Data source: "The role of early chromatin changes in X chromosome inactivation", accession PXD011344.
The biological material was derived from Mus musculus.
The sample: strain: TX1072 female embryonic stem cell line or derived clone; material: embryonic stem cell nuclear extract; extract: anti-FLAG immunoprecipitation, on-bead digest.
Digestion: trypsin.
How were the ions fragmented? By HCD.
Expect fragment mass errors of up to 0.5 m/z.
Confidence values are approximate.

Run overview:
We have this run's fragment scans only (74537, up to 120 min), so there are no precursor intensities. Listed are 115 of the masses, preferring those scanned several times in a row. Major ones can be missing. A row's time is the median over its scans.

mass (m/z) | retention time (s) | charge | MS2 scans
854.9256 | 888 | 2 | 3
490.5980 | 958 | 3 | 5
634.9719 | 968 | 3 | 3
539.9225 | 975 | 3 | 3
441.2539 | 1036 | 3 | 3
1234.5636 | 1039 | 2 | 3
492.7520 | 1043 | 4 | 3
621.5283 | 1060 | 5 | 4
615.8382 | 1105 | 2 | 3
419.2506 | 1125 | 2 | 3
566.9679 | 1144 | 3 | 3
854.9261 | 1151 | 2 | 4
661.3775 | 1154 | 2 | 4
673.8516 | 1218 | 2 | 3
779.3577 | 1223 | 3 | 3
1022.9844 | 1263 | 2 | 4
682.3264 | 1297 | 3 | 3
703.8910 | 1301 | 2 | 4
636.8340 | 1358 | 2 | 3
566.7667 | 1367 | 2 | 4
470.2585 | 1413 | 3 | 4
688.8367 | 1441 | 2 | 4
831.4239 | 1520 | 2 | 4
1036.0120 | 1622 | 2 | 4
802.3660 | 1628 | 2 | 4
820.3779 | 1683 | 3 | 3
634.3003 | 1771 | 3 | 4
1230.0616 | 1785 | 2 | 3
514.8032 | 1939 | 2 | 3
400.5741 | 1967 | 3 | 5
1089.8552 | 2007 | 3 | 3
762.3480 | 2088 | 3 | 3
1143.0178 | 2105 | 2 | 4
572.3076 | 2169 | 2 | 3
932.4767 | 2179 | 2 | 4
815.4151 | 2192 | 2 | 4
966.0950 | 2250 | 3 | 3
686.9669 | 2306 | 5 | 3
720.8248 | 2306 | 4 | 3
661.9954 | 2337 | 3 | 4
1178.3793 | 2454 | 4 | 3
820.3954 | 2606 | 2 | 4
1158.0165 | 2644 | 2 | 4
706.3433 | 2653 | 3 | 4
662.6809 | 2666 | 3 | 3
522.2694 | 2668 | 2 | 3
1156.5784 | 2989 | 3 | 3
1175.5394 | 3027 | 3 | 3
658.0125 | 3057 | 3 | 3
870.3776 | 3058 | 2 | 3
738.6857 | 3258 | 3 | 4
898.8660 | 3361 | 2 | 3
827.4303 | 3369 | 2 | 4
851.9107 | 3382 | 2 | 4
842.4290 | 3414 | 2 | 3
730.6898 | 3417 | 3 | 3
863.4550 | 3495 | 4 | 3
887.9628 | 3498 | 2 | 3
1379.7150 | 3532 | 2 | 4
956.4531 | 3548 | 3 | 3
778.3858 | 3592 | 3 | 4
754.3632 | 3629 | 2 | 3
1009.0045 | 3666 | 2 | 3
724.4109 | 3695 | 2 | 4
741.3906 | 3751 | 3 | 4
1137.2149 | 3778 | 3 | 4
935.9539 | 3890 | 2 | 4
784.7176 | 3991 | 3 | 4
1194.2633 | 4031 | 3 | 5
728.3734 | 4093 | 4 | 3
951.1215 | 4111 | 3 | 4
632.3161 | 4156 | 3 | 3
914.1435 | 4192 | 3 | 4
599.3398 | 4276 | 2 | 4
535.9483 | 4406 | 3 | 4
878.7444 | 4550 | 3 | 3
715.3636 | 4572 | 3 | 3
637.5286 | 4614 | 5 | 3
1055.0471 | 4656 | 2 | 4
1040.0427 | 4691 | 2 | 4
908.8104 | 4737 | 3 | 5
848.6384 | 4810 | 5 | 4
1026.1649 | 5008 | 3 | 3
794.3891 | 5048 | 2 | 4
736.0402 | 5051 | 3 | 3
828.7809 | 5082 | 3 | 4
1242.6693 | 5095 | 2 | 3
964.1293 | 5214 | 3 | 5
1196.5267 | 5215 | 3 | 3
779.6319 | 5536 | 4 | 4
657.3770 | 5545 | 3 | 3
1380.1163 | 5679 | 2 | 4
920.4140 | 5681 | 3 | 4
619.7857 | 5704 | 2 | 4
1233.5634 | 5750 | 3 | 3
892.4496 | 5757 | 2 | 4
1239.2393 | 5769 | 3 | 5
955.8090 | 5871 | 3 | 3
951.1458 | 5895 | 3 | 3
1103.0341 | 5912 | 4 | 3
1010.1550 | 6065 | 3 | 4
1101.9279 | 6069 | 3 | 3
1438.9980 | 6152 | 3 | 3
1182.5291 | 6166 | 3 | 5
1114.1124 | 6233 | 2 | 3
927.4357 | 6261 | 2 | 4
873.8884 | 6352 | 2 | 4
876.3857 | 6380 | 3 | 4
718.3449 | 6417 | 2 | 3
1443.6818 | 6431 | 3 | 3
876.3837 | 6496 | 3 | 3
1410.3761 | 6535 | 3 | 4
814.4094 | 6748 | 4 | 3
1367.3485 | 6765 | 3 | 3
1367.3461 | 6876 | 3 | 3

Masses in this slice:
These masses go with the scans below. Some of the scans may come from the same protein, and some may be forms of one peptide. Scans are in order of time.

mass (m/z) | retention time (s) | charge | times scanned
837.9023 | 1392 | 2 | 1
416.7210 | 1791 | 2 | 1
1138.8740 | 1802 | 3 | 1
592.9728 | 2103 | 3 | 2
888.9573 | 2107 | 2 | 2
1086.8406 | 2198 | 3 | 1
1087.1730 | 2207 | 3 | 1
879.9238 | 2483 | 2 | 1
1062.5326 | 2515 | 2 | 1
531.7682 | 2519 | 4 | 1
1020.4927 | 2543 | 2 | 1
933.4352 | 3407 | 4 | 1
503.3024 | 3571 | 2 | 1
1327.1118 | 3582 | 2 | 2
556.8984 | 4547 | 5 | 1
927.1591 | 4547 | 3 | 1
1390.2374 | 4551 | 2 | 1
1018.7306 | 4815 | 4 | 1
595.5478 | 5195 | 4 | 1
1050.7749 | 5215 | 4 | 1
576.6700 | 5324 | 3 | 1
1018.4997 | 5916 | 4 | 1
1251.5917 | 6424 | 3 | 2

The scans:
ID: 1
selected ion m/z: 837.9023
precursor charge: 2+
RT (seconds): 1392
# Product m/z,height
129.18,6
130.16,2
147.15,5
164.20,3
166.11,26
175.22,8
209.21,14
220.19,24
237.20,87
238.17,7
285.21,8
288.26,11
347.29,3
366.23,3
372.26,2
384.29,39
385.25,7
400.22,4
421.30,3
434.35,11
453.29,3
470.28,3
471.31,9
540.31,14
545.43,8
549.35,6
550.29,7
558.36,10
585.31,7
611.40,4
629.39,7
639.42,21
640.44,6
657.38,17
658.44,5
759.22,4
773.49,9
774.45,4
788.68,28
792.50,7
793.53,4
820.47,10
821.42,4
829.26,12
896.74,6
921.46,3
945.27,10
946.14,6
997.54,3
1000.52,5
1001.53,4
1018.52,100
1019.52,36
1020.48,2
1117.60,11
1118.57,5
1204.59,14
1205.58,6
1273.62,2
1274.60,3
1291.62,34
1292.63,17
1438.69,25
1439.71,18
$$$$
Likeliest peptide: VHFSSVPENEDSSLK (0.99)
Labelled peaks: 129.18 -> y1-H2O, 147.15 -> y1, 209.21 -> a2, 220.19 -> b2-NH3, 237.20 -> b2, 347.29 -> y3, 366.23 -> b3-H2O, 384.29 -> b3, 385.25 -> b3 iso1, 434.35 -> y4, 453.29 -> b4-H2O, 471.31 -> b4, 540.31 -> b5-H2O, 549.35 -> y5, 550.29 -> y10-H2O²⁺, 558.36 -> b5, 629.39 -> a6, 639.42 -> b6-H2O, 640.44 -> b6-H2O iso1, 657.38 -> b6, 658.44 -> b6 iso1, 788.68 -> y14²⁺, 792.50 -> y7, 793.53 -> y7 iso1, 829.26 -> p-H2O²⁺, 921.46 -> y8, 997.54 -> b9, 1000.52 -> y9-H2O, 1018.52 -> y9, 1019.52 -> y9 iso1, 1117.60 -> y10, 1118.57 -> y10 iso1, 1204.59 -> y11, 1205.58 -> y11 iso1, 1273.62 -> y12-H2O, 1274.60 -> y12-NH3, 1291.62 -> y12, 1292.63 -> y12 iso1, 1438.69 -> y13, 1439.71 -> y13 iso1

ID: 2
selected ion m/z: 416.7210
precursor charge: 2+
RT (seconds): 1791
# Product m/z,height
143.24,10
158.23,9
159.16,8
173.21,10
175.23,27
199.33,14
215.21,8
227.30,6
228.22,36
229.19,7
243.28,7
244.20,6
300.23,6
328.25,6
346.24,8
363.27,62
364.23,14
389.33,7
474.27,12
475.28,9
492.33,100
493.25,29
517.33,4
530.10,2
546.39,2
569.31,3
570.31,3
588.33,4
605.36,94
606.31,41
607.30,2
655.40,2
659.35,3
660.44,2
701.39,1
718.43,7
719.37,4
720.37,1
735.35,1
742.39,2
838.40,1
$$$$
Likeliest peptide: GGLLEGMR (0.99)
Labelled peaks: 158.23 -> y1-NH3, 175.23 -> y1, 228.22 -> b3, 346.24 -> y3-NH3, 363.27 -> y3, 364.23 -> y3 iso1, 474.27 -> y4-H2O, 492.33 -> y4, 493.25 -> y4 iso1, 588.33 -> y5-NH3, 605.36 -> y5, 606.31 -> y5 iso1, 701.39 -> y6-NH3, 718.43 -> y6, 719.37 -> y6 iso1

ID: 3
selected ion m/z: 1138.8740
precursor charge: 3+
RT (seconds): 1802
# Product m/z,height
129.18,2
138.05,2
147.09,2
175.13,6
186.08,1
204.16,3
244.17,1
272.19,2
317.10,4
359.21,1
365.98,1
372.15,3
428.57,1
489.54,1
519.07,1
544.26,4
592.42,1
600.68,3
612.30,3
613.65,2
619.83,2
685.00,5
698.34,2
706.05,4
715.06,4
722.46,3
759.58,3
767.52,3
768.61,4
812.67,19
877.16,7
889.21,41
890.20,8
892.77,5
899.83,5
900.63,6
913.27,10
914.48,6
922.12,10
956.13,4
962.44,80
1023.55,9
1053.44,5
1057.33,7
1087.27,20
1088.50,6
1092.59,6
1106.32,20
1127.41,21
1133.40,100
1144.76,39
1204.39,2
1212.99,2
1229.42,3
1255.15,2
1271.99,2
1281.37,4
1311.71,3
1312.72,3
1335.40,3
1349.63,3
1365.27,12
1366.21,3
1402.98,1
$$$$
Likeliest peptide: MNAVDSVHSADSRYEESPAPALPQTSGASQRR (0.90)
Labelled peaks: 175.13 -> y1, 317.10 -> b3, 544.26 -> y10²⁺, 685.00 -> y13²⁺, 767.52 -> b14²⁺, 812.67 -> y16²⁺, 877.16 -> y17²⁺, 913.27 -> a9, 962.44 -> y27³⁺, 1057.33 -> y30³⁺, 1087.27 -> y10, 1127.41 -> b11, 1144.76 -> y21²⁺, 1212.99 -> b23²⁺, 1281.37 -> y24²⁺, 1349.63 -> y25²⁺

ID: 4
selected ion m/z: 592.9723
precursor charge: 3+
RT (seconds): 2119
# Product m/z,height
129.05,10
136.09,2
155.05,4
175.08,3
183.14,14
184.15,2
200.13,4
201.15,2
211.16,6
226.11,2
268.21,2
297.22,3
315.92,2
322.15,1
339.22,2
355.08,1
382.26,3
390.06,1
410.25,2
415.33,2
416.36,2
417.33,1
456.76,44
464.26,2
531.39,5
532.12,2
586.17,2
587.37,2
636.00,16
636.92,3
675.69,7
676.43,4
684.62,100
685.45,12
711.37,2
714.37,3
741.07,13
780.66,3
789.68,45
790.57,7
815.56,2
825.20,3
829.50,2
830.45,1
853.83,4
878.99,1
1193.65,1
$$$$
Likeliest peptide: AGAPLPPTRSDSYAAFR (0.99)
Labelled peaks: 129.05 -> b2, 136.09 -> immonium Y, 175.08 -> y1, 183.14 -> b3-NH3, 200.13 -> b3, 297.22 -> b4, 322.15 -> y2, 382.26 -> a5, 410.25 -> b5, 456.76 -> y12³⁺, 464.26 -> y4, 636.00 -> y11²⁺, 684.62 -> y12²⁺, 714.37 -> y6, 741.07 -> y13²⁺, 789.68 -> y14²⁺, 825.20 -> y15²⁺, 829.50 -> y7, 830.45 -> y7 iso1

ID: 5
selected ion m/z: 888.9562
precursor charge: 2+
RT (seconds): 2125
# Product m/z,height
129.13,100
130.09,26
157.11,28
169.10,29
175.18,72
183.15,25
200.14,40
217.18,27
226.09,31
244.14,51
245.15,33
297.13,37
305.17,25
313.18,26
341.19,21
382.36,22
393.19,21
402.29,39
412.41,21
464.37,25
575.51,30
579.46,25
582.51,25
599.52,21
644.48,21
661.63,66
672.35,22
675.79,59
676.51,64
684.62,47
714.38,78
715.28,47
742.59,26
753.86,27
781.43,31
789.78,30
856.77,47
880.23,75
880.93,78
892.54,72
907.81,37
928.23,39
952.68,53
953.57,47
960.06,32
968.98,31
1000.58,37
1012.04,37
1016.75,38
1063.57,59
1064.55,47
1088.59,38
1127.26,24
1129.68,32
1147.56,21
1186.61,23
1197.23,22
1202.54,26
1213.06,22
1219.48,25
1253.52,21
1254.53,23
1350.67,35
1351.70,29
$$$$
Same neutral mass as scan 4, in a different charge state and at about the same time. The peaks in common include scan 4's b2, b3, b4, y1, y4, y6 and y12²⁺.
Likeliest peptide: AGAPLPPTRSDSYAAFR (0.99)
Labelled peaks: 129.13 -> b2, 157.11 -> y1-H2O, 175.18 -> y1, 200.14 -> b3, 297.13 -> b4, 305.17 -> y2-NH3, 382.36 -> a5, 393.19 -> y3, 464.37 -> y4, 684.62 -> y12²⁺, 714.38 -> y6, 715.28 -> y6 iso1, 880.23 -> p-H2O²⁺, 880.93 -> p-NH3²⁺, 1063.57 -> b11, 1064.55 -> b11 iso1, 1253.52 -> y11-NH3

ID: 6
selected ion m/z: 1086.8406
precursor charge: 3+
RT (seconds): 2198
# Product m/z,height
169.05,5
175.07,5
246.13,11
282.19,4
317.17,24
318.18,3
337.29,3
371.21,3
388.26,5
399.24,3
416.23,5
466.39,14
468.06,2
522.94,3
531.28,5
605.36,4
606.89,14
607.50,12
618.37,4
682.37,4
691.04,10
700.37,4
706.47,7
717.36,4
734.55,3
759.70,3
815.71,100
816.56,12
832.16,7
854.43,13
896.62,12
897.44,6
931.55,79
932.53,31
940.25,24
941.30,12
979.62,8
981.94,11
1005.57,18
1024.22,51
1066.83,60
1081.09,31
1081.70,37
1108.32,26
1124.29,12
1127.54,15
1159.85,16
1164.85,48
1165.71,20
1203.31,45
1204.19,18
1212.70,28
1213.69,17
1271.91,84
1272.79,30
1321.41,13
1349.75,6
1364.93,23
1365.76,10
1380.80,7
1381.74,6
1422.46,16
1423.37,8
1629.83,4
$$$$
Against scan 3, the neutral mass is about 156.10 Da lighter. Recurring here: scan 3's b3, b11 and y1. Moved by the same mass, divided by the ion's charge: that scan's y10 to 931.55 (y9 here), y10²⁺ to 466.39 (y9²⁺ here), y13²⁺ to 606.89 (y12²⁺ here), y16²⁺ to 734.55 (y15²⁺ here), y21²⁺ to 1066.83 (y20²⁺ here).
Likeliest peptide: MNAVDSVHSADSRYEESPAPALPQTSGASQR (0.99)
Labelled peaks: 175.07 -> y1, 246.13 -> b2, 317.17 -> b3, 388.26 -> a4, 399.24 -> b4-NH3, 416.23 -> b4, 466.39 -> y9²⁺, 522.94 -> y10²⁺, 531.28 -> b5, 605.36 -> y6, 606.89 -> y12²⁺, 618.37 -> b6, 691.04 -> y14²⁺, 700.37 -> b7-NH3, 706.47 -> y7, 717.36 -> b7, 734.55 -> y15²⁺, 832.16 -> b15²⁺, 854.43 -> b8, 896.62 -> b16²⁺, 931.55 -> y9, 932.53 -> y9 iso1, 940.25 -> b17²⁺, 979.62 -> b18-H2O²⁺, 981.94 -> y28³⁺, 1005.57 -> y29³⁺, 1024.22 -> b19²⁺, 1066.83 -> y20²⁺, 1081.09 -> p-H2O³⁺, 1108.32 -> b21²⁺, 1124.29 -> y21²⁺, 1127.54 -> b11, 1159.85 -> y22²⁺, 1164.85 -> b22²⁺, 1203.31 -> y23²⁺, 1212.70 -> y12, 1213.69 -> y12 iso1, 1271.91 -> y24²⁺, 1321.41 -> y25²⁺, 1364.93 -> y26²⁺, 1380.80 -> y14, 1381.74 -> y14 iso1, 1422.46 -> y27²⁺

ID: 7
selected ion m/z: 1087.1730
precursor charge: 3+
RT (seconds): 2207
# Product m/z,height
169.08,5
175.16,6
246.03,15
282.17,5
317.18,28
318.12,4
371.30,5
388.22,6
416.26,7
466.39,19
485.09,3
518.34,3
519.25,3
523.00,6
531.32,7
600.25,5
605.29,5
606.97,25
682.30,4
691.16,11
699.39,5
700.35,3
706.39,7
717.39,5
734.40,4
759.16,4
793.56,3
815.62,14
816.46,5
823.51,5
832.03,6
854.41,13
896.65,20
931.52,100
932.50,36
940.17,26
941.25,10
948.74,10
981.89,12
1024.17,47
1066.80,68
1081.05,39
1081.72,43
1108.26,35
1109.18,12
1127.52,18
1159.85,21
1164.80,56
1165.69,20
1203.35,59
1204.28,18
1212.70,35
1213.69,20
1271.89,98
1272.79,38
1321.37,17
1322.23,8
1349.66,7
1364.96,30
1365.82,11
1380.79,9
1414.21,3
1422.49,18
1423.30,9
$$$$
Likeliest peptide: MNAVDSVHSADSRYEESPAPALPQTSGASQR picked at isotope +1 (0.85); other (0.15)
Labelled peaks: 175.16 -> y1, 246.03 -> b2, 317.18 -> b3, 388.22 -> a4, 416.26 -> b4, 466.39 -> y9²⁺, 518.34 -> y5, 523.00 -> y10²⁺, 531.32 -> b5, 600.25 -> b6-H2O, 605.29 -> y6, 606.97 -> y12²⁺, 691.16 -> y14²⁺, 699.39 -> b7-H2O, 706.39 -> y7, 717.39 -> b7, 734.40 -> y15²⁺, 832.03 -> b15²⁺, 854.41 -> b8, 896.65 -> b16²⁺, 931.52 -> y9, 932.50 -> y9 iso1, 940.17 -> b17²⁺, 948.74 -> y27³⁺, 981.89 -> y28³⁺, 1024.17 -> b19²⁺, 1066.80 -> y20²⁺, 1081.05 -> p-H2O³⁺, 1108.26 -> b21²⁺, 1127.52 -> b11, 1159.85 -> y22²⁺, 1164.80 -> b22²⁺, 1203.35 -> y23²⁺, 1212.70 -> y12, 1213.69 -> y12 iso1, 1271.89 -> y24²⁺, 1321.37 -> y25²⁺, 1364.96 -> y26²⁺, 1380.79 -> y14, 1422.49 -> y27²⁺

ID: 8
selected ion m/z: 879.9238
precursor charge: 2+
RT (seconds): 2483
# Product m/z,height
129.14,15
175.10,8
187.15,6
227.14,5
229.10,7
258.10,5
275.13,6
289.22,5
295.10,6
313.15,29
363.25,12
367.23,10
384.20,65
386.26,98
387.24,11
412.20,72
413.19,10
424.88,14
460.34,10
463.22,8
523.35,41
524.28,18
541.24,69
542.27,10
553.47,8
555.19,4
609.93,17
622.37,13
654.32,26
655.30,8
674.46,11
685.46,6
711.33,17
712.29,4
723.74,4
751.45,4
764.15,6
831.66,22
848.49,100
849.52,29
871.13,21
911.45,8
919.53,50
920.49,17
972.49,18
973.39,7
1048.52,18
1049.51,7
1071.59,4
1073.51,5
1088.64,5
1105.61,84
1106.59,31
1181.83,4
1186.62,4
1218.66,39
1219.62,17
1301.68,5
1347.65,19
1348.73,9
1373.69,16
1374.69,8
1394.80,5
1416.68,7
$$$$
Likeliest peptide: [Gln->pyro-Glu]-QSNVELGEAPEVHPGGR (0.99)
Labelled peaks: 175.10 -> y1, 289.22 -> y3, 295.10 -> b3-H2O, 313.15 -> b3, 384.20 -> a4, 386.26 -> y4, 387.24 -> y4 iso1, 412.20 -> b4, 413.19 -> b4 iso1, 424.88 -> y8²⁺, 460.34 -> y9²⁺, 523.35 -> y5, 541.24 -> b5, 542.27 -> b5 iso1, 553.47 -> y11²⁺, 609.93 -> y12²⁺, 622.37 -> y6, 654.32 -> b6, 655.30 -> b6 iso1, 674.46 -> y13²⁺, 711.33 -> b7, 712.29 -> b7 iso1, 751.45 -> y7, 848.49 -> y8, 849.52 -> y8 iso1, 871.13 -> p-H2O²⁺, 911.45 -> b9, 919.53 -> y9, 920.49 -> y9 iso1, 1048.52 -> y10, 1049.51 -> y10 iso1, 1088.64 -> y11-NH3, 1105.61 -> y11, 1106.59 -> y11 iso1, 1218.66 -> y12, 1347.65 -> y13, 1348.73 -> y13 iso1, 1373.69 -> b13, 1374.69 -> b13 iso1

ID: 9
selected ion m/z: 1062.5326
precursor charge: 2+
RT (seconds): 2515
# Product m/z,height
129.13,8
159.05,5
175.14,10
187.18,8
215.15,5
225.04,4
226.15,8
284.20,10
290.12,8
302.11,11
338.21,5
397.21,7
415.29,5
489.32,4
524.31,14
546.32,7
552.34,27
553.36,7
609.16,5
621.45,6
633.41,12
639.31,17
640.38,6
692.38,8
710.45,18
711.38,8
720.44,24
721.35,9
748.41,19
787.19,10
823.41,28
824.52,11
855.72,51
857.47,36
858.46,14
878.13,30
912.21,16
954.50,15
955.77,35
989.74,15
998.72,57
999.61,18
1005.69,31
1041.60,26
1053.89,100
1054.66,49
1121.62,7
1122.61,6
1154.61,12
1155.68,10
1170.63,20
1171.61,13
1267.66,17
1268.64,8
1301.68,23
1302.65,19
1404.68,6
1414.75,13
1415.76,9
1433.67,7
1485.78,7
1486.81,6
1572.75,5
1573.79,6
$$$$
Likeliest peptide: DVSLHSALMEAIHSSGGREK (0.99)
Labelled peaks: 129.13 -> y1-H2O, 187.18 -> a2, 215.15 -> b2, 284.20 -> b3-H2O, 302.11 -> b3, 397.21 -> b4-H2O, 489.32 -> y4, 524.31 -> a5, 546.32 -> y5, 552.34 -> b5, 553.36 -> b5 iso1, 621.45 -> b6-H2O, 633.41 -> y6, 639.31 -> b6, 640.38 -> b6 iso1, 692.38 -> b7-H2O, 710.45 -> b7, 711.38 -> b7 iso1, 720.44 -> y7, 721.35 -> y7 iso1, 787.19 -> y15²⁺, 823.41 -> b8, 824.52 -> b8 iso1, 855.72 -> y16²⁺, 857.47 -> y8, 858.46 -> y8 iso1, 912.21 -> y17²⁺, 954.50 -> b9, 955.77 -> y18²⁺, 989.74 -> b19²⁺, 1041.60 -> y10, 1053.89 -> p-H2O²⁺, 1154.61 -> b11, 1155.68 -> b11 iso1, 1170.63 -> y11, 1171.61 -> y11 iso1, 1267.66 -> b12, 1268.64 -> b12 iso1, 1301.68 -> y12, 1302.65 -> y12 iso1, 1404.68 -> b13, 1414.75 -> y13, 1415.76 -> y13 iso1, 1485.78 -> y14, 1486.81 -> y14 iso1, 1572.75 -> y15, 1573.79 -> y15 iso1

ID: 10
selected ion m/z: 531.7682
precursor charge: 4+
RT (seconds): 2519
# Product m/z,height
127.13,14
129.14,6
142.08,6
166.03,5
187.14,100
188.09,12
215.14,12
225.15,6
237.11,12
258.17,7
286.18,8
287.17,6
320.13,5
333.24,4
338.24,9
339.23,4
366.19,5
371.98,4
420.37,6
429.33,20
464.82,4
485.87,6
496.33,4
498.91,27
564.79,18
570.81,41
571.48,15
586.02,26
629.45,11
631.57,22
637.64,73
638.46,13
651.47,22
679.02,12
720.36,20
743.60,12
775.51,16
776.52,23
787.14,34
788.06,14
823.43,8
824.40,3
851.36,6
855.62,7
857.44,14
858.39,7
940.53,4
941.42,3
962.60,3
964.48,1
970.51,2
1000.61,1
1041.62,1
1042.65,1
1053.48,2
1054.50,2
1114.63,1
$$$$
Same neutral mass as scan 9, in a different charge state and at about the same time. The peaks in common include scan 9's b2, b8, y7, y8, y10, y15²⁺ and y16²⁺.
Likeliest peptide: DVSLHSALMEAIHSSGGREK (0.99)
Labelled peaks: 129.14 -> y1-H2O, 187.14 -> a2, 215.14 -> b2, 258.17 -> y2-H2O, 320.13 -> b6²⁺, 429.33 -> y8²⁺, 485.87 -> y9²⁺, 570.81 -> y16³⁺, 586.02 -> y11²⁺, 637.64 -> y18³⁺, 651.47 -> y12²⁺, 720.36 -> y7, 743.60 -> y14²⁺, 787.14 -> y15²⁺, 823.43 -> b8, 824.40 -> b8 iso1, 855.62 -> y16²⁺, 857.44 -> y8, 858.39 -> y8 iso1, 970.51 -> y9, 1041.62 -> y10

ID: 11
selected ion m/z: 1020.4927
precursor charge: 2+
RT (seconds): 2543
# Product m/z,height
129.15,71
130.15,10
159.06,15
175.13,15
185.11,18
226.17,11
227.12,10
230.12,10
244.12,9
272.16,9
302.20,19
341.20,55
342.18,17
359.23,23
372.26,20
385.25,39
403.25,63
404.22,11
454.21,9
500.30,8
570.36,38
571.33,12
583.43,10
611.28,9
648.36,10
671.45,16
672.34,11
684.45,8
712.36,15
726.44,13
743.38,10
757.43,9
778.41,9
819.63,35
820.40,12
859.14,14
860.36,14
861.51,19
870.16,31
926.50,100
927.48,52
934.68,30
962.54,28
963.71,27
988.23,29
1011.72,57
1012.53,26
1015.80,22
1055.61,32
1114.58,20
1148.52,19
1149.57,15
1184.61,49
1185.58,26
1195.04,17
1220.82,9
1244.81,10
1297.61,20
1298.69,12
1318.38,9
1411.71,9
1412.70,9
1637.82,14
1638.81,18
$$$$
Likeliest peptide: [Acetyl]-MKTPENLEEPSATPNPSR (0.99)
Labelled peaks: 175.13 -> y1, 244.12 -> y2-H2O, 302.20 -> b2, 341.20 -> y3-H2O, 359.23 -> y3, 385.25 -> b3-H2O, 403.25 -> b3, 404.22 -> b3 iso1, 500.30 -> b4, 570.36 -> y5, 571.33 -> y5 iso1, 611.28 -> b5-H2O, 671.45 -> y6, 726.44 -> b6-NH3, 743.38 -> b6, 819.63 -> y15²⁺, 870.16 -> y16²⁺, 926.50 -> y9, 927.48 -> y9 iso1, 1011.72 -> p-H2O²⁺, 1055.61 -> y10, 1114.58 -> b9, 1184.61 -> y11, 1185.58 -> y11 iso1, 1297.61 -> y12, 1411.71 -> y13, 1412.70 -> y13 iso1, 1637.82 -> y15, 1638.81 -> y15 iso1

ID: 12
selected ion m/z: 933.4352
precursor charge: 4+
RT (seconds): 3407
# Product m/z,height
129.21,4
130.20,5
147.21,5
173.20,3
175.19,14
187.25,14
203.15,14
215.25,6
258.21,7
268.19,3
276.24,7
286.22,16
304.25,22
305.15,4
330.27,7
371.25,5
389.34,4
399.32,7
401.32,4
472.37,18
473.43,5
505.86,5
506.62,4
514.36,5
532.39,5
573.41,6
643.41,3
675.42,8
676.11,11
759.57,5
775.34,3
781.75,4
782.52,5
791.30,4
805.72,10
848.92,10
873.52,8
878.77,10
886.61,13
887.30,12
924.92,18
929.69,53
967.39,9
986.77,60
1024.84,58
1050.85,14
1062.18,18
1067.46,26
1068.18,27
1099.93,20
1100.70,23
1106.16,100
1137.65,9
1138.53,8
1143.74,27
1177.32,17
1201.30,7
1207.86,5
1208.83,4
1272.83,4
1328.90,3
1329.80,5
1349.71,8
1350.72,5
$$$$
Likeliest peptide: MATLDENGNQNEASRPGFAFCQPLEHNSVTPVEK (0.99)
Labelled peaks: 129.21 -> y1-H2O, 130.20 -> y1-NH3, 147.21 -> y1, 175.19 -> a2, 203.15 -> b2, 258.21 -> y2-H2O, 286.22 -> b3-H2O, 304.25 -> b3, 389.34 -> a4, 399.32 -> b4-H2O, 472.37 -> y4, 473.43 -> y4 iso1, 505.86 -> y9²⁺, 514.36 -> b5-H2O, 532.39 -> b5, 573.41 -> y5, 675.42 -> y12²⁺, 759.57 -> y7, 775.34 -> b7, 805.72 -> y22³⁺, 873.52 -> y8, 886.61 -> y24³⁺, 967.39 -> b18²⁺ or y26³⁺, 1050.85 -> y19²⁺, 1099.93 -> y30-H2O³⁺ or y30-NH3³⁺, 1177.32 -> y32³⁺, 1207.86 -> y22²⁺, 1349.71 -> y12, 1350.72 -> y12 iso1

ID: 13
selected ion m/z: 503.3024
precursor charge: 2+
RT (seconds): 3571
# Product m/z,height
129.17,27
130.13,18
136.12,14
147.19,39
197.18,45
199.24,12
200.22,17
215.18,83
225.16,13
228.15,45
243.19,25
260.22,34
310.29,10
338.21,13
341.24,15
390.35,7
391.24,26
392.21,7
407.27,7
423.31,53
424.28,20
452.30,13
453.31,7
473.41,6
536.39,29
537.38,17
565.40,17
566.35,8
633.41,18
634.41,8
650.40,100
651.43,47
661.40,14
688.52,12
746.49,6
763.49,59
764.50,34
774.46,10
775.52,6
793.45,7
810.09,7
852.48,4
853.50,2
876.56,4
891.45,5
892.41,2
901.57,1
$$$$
Likeliest peptide: ELINIYLK (0.99)
Labelled peaks: 129.17 -> y1-H2O, 136.12 -> immonium Y, 147.19 -> y1, 215.18 -> a2, 225.16 -> b2-H2O, 243.19 -> b2, 260.22 -> y2, 338.21 -> b3-H2O, 423.31 -> y3, 424.28 -> y3 iso1, 452.30 -> b4-H2O, 536.39 -> y4, 565.40 -> b5-H2O, 633.41 -> y5-NH3, 634.41 -> y5-NH3 iso1, 650.40 -> y5, 651.43 -> y5 iso1, 763.49 -> y6, 764.50 -> y6 iso1, 876.56 -> y7

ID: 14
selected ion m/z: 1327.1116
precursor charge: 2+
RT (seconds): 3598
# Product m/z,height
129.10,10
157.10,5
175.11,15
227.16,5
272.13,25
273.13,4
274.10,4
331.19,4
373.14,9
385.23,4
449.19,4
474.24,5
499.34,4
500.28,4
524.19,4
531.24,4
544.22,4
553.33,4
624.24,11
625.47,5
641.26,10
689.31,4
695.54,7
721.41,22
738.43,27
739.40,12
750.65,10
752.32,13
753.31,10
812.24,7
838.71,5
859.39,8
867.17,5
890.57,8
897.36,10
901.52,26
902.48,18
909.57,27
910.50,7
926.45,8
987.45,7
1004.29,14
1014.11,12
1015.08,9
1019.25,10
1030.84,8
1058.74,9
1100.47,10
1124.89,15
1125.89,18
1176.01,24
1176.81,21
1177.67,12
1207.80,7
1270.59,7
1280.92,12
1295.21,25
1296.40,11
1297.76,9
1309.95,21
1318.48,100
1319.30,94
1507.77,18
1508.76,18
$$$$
Likeliest peptide: RDSAYSSFSTSSSIFEYPPPGGSAR (0.90)
Labelled peaks: 129.10 -> a1, 157.10 -> y1-H2O, 175.11 -> y1, 272.13 -> b2, 331.19 -> a3, 373.14 -> y4-NH3, 544.22 -> y6, 641.26 -> y7, 689.31 -> y13²⁺, 721.41 -> y8-NH3, 738.43 -> y8, 897.36 -> b8-NH3, 901.52 -> y9, 902.48 -> y9 iso1, 987.45 -> y19²⁺, 1318.48 -> p-H2O²⁺

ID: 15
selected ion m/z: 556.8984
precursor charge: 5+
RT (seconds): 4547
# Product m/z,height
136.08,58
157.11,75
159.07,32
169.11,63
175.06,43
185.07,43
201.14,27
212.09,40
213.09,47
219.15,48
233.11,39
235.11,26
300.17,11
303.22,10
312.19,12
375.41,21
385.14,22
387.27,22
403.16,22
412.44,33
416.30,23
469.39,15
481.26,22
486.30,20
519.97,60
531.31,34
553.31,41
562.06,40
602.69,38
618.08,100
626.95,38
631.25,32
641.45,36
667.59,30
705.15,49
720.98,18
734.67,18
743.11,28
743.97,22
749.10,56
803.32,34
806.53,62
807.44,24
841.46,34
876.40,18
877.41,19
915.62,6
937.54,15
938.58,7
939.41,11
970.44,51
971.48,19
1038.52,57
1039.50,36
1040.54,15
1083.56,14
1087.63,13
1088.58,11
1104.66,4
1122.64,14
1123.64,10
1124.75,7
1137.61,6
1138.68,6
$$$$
Likeliest peptide: VFGPTIVAHTVPNPDPVTMFQDIKR picked at isotope +1 (0.95)
Labelled peaks: 157.11 -> y1-H2O, 175.06 -> y1, 201.14 -> b4²⁺, 219.15 -> a2, 303.22 -> y2, 416.30 -> y3, 469.39 -> y7²⁺, 519.97 -> y8²⁺, 531.31 -> y4, 562.06 -> b11²⁺, 618.08 -> y10²⁺, 667.59 -> b13²⁺, 806.53 -> y6, 807.44 -> y6 iso1, 937.54 -> y7, 938.58 -> y7 iso1, 1038.52 -> y8, 1039.50 -> y8 iso1, 1083.56 -> y19²⁺, 1104.66 -> b11-H2O, 1122.64 -> b11, 1123.64 -> b11 iso1, 1137.61 -> y9

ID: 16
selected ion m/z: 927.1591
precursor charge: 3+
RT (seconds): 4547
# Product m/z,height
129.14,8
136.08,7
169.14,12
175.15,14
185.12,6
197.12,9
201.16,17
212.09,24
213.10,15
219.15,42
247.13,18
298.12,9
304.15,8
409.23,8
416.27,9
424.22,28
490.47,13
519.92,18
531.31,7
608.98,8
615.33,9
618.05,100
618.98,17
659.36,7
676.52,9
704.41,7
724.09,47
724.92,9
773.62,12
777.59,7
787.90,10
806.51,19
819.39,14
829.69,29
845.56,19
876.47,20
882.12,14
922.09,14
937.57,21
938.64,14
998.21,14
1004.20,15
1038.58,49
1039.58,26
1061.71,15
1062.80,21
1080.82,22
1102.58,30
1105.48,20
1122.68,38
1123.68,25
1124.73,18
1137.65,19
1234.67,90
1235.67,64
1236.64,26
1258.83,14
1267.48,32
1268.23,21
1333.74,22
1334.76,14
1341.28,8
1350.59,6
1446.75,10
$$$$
Likeliest peptide: VFGPTIVAHTVPNPDPVTMFQDIKR (0.99)
Labelled peaks: 175.15 -> y1, 201.16 -> b4²⁺, 219.15 -> a2, 247.13 -> b2, 304.15 -> b3, 416.27 -> y3, 519.92 -> y8²⁺, 531.31 -> y4, 608.98 -> y10-H2O²⁺, 615.33 -> b6, 618.05 -> y10²⁺, 659.36 -> y5, 724.09 -> y12²⁺, 773.62 -> b15²⁺, 806.51 -> y6, 829.69 -> y14²⁺, 922.09 -> b18²⁺, 937.57 -> y7, 938.64 -> y7 iso1, 998.21 -> y17²⁺, 1038.58 -> y8, 1039.58 -> y8 iso1, 1122.68 -> b11, 1123.68 -> b11 iso1, 1137.65 -> y9, 1234.67 -> y10, 1235.67 -> y10 iso1, 1267.48 -> y23²⁺, 1333.74 -> b13, 1334.76 -> b13 iso1, 1446.75 -> y12

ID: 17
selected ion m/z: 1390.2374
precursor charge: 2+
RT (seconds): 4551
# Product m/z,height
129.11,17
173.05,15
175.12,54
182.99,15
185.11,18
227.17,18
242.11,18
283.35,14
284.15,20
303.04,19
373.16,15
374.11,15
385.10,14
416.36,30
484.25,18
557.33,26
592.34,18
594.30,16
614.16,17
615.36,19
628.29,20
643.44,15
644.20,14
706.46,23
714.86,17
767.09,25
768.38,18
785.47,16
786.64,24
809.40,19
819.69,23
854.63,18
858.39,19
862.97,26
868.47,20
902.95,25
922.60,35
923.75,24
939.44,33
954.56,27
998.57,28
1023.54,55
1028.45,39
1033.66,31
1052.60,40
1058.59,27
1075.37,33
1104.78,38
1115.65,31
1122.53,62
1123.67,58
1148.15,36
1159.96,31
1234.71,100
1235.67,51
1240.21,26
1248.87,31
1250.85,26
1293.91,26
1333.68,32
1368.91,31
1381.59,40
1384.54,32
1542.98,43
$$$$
Same neutral mass as scan 16, in a different charge state and at about the same time. Recurring here: that scan's b6, b11, b13, y1, y3 and y10.
Likeliest peptide: VFGPTIVAHTVPNPDPVTMFQDIKR (0.90)
Labelled peaks: 175.12 -> y1, 373.16 -> a4, 416.36 -> y3, 484.25 -> b5-H2O, 615.36 -> b6, 714.86 -> y12-H2O²⁺, 768.38 -> b8-NH3, 785.47 -> b8, 922.60 -> b9, 923.75 -> b9 iso1, 1023.54 -> b10, 1033.66 -> y18²⁺, 1122.53 -> b11, 1234.71 -> y10, 1235.67 -> y10 iso1, 1333.68 -> b13, 1381.59 -> p-H2O²⁺

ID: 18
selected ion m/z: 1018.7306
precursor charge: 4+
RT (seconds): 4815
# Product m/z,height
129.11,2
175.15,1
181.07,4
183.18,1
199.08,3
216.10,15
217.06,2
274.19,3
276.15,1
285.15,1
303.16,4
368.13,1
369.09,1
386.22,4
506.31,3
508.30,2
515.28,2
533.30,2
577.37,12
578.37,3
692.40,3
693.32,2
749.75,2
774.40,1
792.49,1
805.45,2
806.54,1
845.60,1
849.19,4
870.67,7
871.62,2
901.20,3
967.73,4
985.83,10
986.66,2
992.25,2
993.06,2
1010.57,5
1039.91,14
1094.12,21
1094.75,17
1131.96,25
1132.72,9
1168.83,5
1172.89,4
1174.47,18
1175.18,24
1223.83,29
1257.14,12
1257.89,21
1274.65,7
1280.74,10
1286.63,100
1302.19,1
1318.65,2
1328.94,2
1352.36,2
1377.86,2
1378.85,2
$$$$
Likeliest peptide: SQSTFQLYSEAEREASWSEDRPGTPESPLLDAPFSR picked at isotope +1 (0.85); other (0.15)
Labelled peaks: 199.08 -> b2-NH3, 216.10 -> b2, 303.16 -> b3, 386.22 -> b4-H2O, 506.31 -> y4, 577.37 -> y5, 578.37 -> y5 iso1, 692.40 -> y6, 693.32 -> y6 iso1, 805.45 -> y7, 806.54 -> y7 iso1, 870.67 -> y16²⁺, 967.73 -> y26³⁺, 1010.57 -> y27³⁺, 1039.91 -> y28³⁺, 1094.12 -> y29³⁺, 1131.96 -> y30³⁺, 1172.89 -> y21²⁺, 1174.47 -> y31³⁺, 1257.14 -> y33³⁺

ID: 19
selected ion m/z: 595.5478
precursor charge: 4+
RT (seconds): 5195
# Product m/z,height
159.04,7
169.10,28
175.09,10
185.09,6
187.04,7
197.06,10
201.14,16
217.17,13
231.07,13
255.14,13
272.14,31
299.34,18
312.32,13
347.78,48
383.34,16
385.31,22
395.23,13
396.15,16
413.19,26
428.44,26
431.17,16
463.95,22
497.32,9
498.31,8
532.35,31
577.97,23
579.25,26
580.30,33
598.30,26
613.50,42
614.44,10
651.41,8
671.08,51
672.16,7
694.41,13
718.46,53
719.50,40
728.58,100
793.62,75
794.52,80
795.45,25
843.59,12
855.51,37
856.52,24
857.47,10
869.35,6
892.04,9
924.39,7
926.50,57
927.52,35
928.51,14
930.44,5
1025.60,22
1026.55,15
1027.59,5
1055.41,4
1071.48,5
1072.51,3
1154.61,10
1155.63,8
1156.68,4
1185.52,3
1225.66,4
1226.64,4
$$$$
Likeliest peptide: QFHLAPVMDDAEVAHWFLPR (0.99)
Labelled peaks: 159.04 -> immonium W, 175.09 -> y1, 255.14 -> y2-NH3, 272.14 -> y2, 299.34 -> b5²⁺, 347.78 -> b6²⁺, 385.31 -> y3, 395.23 -> b3-H2O, 396.15 -> b3-NH3, 413.19 -> b3, 428.44 -> y6²⁺, 463.95 -> y7²⁺, 532.35 -> y4, 577.97 -> b10²⁺ or y9²⁺, 579.25 -> b5-H2O, 580.30 -> b5-NH3, 613.50 -> y10²⁺ or b11²⁺, 671.08 -> y11²⁺, 694.41 -> b6, 718.46 -> y5, 728.58 -> y12²⁺, 793.62 -> y13²⁺ or b7, 843.59 -> y14²⁺, 855.51 -> y6, 856.52 -> y6 iso1, 892.04 -> y15²⁺, 926.50 -> y7, 1025.60 -> y8, 1026.55 -> y8 iso1, 1154.61 -> y9, 1155.63 -> y9 iso1

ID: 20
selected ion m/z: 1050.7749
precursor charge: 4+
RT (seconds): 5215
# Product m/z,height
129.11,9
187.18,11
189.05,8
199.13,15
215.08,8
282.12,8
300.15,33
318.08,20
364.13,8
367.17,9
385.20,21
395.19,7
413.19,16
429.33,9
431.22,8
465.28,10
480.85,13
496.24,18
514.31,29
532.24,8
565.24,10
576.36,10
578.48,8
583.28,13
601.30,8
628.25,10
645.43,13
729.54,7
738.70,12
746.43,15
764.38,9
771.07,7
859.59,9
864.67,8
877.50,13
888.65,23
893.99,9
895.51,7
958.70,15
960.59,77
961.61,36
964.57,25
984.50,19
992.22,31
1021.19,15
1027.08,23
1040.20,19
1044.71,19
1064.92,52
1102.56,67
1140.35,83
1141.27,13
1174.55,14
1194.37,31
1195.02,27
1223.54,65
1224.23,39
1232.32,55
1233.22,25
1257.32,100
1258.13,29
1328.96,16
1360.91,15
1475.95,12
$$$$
Likeliest peptide: ESTLTSYIILQTEEKPSSLSTDGQDADDTLPSSIFGPKK picked at isotope +1 (0.85); other (0.15)
Labelled peaks: 129.11 -> y1-H2O, 189.05 -> a2, 199.13 -> b2-H2O, 215.08 -> y4²⁺, 300.15 -> b3-H2O, 318.08 -> b3, 413.19 -> b4-H2O, 429.33 -> y4, 431.22 -> b4, 480.85 -> y9²⁺, 514.31 -> b5-H2O, 532.24 -> b5, 576.36 -> y5, 601.30 -> b6-H2O, 645.43 -> y12²⁺, 729.54 -> y14-H2O²⁺, 738.70 -> y14²⁺, 764.38 -> b7-H2O, 864.67 -> y25³⁺, 877.50 -> b8-H2O, 888.65 -> y17²⁺, 895.51 -> b8, 960.59 -> y9, 961.61 -> y9 iso1, 984.50 -> y28³⁺, 1027.08 -> y29³⁺, 1040.20 -> y20²⁺, 1064.92 -> y30³⁺, 1102.56 -> y31³⁺, 1140.35 -> y22²⁺, 1174.55 -> y11, 1194.37 -> y33³⁺, 1223.54 -> y34³⁺, 1232.32 -> y24²⁺, 1257.32 -> y35³⁺, 1360.91 -> y26²⁺, 1475.95 -> y28²⁺ or y14

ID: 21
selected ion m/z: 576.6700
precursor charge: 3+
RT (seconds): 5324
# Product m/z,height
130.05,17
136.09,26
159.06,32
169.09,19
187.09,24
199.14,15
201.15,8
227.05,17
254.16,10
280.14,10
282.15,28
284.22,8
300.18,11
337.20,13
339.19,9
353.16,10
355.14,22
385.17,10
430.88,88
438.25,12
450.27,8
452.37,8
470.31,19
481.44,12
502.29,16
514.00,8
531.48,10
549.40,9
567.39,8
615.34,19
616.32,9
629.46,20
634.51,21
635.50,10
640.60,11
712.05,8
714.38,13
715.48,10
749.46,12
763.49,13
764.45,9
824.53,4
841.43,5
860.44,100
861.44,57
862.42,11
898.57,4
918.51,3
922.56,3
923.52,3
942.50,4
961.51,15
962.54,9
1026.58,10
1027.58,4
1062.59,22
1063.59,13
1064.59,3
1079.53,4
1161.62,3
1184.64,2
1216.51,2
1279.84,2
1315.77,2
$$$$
Likeliest peptide: VSLLGPVTTPEFQLVK (0.99)
Labelled peaks: 130.05 -> y1-NH3, 159.06 -> a2, 169.09 -> b2-H2O, 187.09 -> b2, 282.15 -> b3-H2O, 284.22 -> b6²⁺, 300.18 -> b3, 430.88 -> y7²⁺, 452.37 -> b5-H2O, 470.31 -> b5, 481.44 -> y8²⁺, 549.40 -> b6-H2O, 567.39 -> b6, 634.51 -> y5, 635.50 -> y5 iso1, 749.46 -> b8-H2O, 763.49 -> y6, 860.44 -> y7, 861.44 -> y7 iso1, 961.51 -> y8, 962.54 -> y8 iso1, 1062.59 -> y9, 1063.59 -> y9 iso1, 1161.62 -> y10, 1315.77 -> y12

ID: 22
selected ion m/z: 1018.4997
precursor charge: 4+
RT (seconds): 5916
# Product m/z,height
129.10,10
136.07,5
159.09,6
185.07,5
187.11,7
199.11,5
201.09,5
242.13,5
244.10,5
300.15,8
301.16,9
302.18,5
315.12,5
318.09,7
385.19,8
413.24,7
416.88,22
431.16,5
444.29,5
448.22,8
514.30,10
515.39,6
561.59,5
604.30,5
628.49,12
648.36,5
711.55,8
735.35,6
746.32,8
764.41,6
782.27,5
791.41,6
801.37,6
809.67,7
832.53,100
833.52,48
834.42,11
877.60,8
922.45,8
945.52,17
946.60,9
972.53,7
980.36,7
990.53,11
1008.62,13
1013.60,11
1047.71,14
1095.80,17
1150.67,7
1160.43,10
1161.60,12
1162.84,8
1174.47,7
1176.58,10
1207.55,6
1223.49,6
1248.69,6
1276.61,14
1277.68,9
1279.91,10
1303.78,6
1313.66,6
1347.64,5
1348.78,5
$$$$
Likeliest peptide: ESTLTSYIILQTEEKPSSLSTDGQDADDTLPSSIFGPK (0.90)
Labelled peaks: 129.10 -> y1-H2O, 136.07 -> immonium Y, 199.11 -> b2-H2O, 244.10 -> y2, 300.15 -> b3-H2O, 301.16 -> y3, 318.09 -> b3, 413.24 -> b4-H2O, 416.88 -> y8²⁺, 448.22 -> y4, 514.30 -> b5-H2O, 648.36 -> y6, 735.35 -> y7, 764.41 -> b7-H2O, 782.27 -> b7, 832.53 -> y8, 833.52 -> y8 iso1, 945.52 -> y9, 946.60 -> y9 iso1, 990.53 -> b9-H2O, 1008.62 -> b9, 1095.80 -> b20-H2O²⁺, 1161.60 -> y11, 1276.61 -> y12, 1277.68 -> y12 iso1, 1279.91 -> y36-H2O³⁺ or y36-NH3³⁺, 1347.64 -> y13, 1348.78 -> y13 iso1

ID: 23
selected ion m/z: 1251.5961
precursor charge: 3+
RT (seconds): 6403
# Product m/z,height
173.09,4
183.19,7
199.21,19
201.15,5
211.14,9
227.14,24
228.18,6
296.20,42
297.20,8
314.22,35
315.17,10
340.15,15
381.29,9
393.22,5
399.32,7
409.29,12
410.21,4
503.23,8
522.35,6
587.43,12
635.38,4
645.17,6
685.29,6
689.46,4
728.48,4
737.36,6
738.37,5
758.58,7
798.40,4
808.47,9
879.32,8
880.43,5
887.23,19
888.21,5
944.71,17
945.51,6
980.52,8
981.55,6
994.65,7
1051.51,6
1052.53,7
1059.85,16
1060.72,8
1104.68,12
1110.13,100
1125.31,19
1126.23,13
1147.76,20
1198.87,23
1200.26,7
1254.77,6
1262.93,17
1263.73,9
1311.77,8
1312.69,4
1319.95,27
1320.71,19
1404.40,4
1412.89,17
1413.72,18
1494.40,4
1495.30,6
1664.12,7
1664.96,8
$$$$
Likeliest peptide: LLSLPLEYWNQFMMVDQENIDSQRGNGNSTPR (0.90)
Labelled peaks: 199.21 -> a2, 227.14 -> b2, 296.20 -> b3-H2O, 314.22 -> b3, 399.32 -> a4, 409.29 -> b4-H2O, 410.21 -> b4-H2O iso1, 587.43 -> y11²⁺, 728.48 -> y7-NH3, 758.58 -> y14²⁺, 887.23 -> y16²⁺, 944.71 -> y17²⁺, 1059.85 -> y19²⁺, 1125.31 -> y20²⁺, 1198.87 -> y21²⁺, 1262.93 -> y22²⁺, 1319.95 -> y23²⁺, 1412.89 -> y24²⁺, 1494.40 -> y25²⁺, 1664.12 -> y28²⁺

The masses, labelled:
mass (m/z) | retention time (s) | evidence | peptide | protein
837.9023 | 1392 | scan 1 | VHFSSVPENEDSSLK | Shroom3
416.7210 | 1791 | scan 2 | GGLLEGMR | Shroom3
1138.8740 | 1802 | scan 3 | MNAVDSVHSADSRYEESPAPALPQTSGASQRR | Shroom3
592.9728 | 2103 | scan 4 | AGAPLPPTRSDSYAAFR | Shroom3
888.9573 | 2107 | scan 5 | AGAPLPPTRSDSYAAFR | Shroom3
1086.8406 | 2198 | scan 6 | MNAVDSVHSADSRYEESPAPALPQTSGASQR | Shroom3
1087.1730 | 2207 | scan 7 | MNAVDSVHSADSRYEESPAPALPQTSGASQR picked at isotope +1 | Shroom3
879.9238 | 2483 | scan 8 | [Gln->pyro-Glu]-QSNVELGEAPEVHPGGR | a variant or close relative of Shroom3
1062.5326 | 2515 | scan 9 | DVSLHSALMEAIHSSGGREK | Cobl
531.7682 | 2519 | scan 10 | DVSLHSALMEAIHSSGGREK | Cobl
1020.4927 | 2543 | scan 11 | [Acetyl]-MKTPENLEEPSATPNPSR | Shroom3
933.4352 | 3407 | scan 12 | MATLDENGNQNEASRPGFAFCQPLEHNSVTPVEK | Shroom3
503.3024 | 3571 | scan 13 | ELINIYLK | Nmt2
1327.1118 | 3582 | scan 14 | RDSAYSSFSTSSSIFEYPPPGGSAR | Shroom3
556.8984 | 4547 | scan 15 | VFGPTIVAHTVPNPDPVTMFQDIKR picked at isotope +1 | Racgap1
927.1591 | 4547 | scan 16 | VFGPTIVAHTVPNPDPVTMFQDIKR | Racgap1
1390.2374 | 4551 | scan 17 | VFGPTIVAHTVPNPDPVTMFQDIKR | Racgap1
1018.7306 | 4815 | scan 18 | SQSTFQLYSEAEREASWSEDRPGTPESPLLDAPFSR picked at isotope +1 | Shroom3
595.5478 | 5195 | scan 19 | QFHLAPVMDDAEVAHWFLPR | Nmt2
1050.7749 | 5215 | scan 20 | ESTLTSYIILQTEEKPSSLSTDGQDADDTLPSSIFGPKK picked at isotope +1 | Cobl
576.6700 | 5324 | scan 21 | VSLLGPVTTPEFQLVK | Racgap1
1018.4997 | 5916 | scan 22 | ESTLTSYIILQTEEKPSSLSTDGQDADDTLPSSIFGPK | Cobl
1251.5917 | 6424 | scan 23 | LLSLPLEYWNQFMMVDQENIDSQRGNGNSTPR | Racgap1

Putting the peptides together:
- Scans 1, 2, 3, 4, 5, 6, 7, 8, 11, 12, 14 and 18: 10 peptides of Protein Shroom3 (Shroom3, Q9QXN0) or of its close relatives.
- Scans 9, 10, 20 and 22: 3 peptides of Protein cordon-bleu (Cobl, Q5NBX1). These scans cover residues 1131-1169 and 1182-1201 of its 1337 residues.
- Scans 13 and 19: 2 peptides of Glycylpeptide N-tetradecanoyltransferase 2 (Nmt2, O70311). These scans cover residues 384-411 of its 529 residues.
- Scans 15, 16, 17, 21 and 23: 3 peptides of Rac GTPase-activating protein 1 (Racgap1, Q9WVM1). These scans cover residues 500-524, 532-563 and 569-584 of its 628 residues.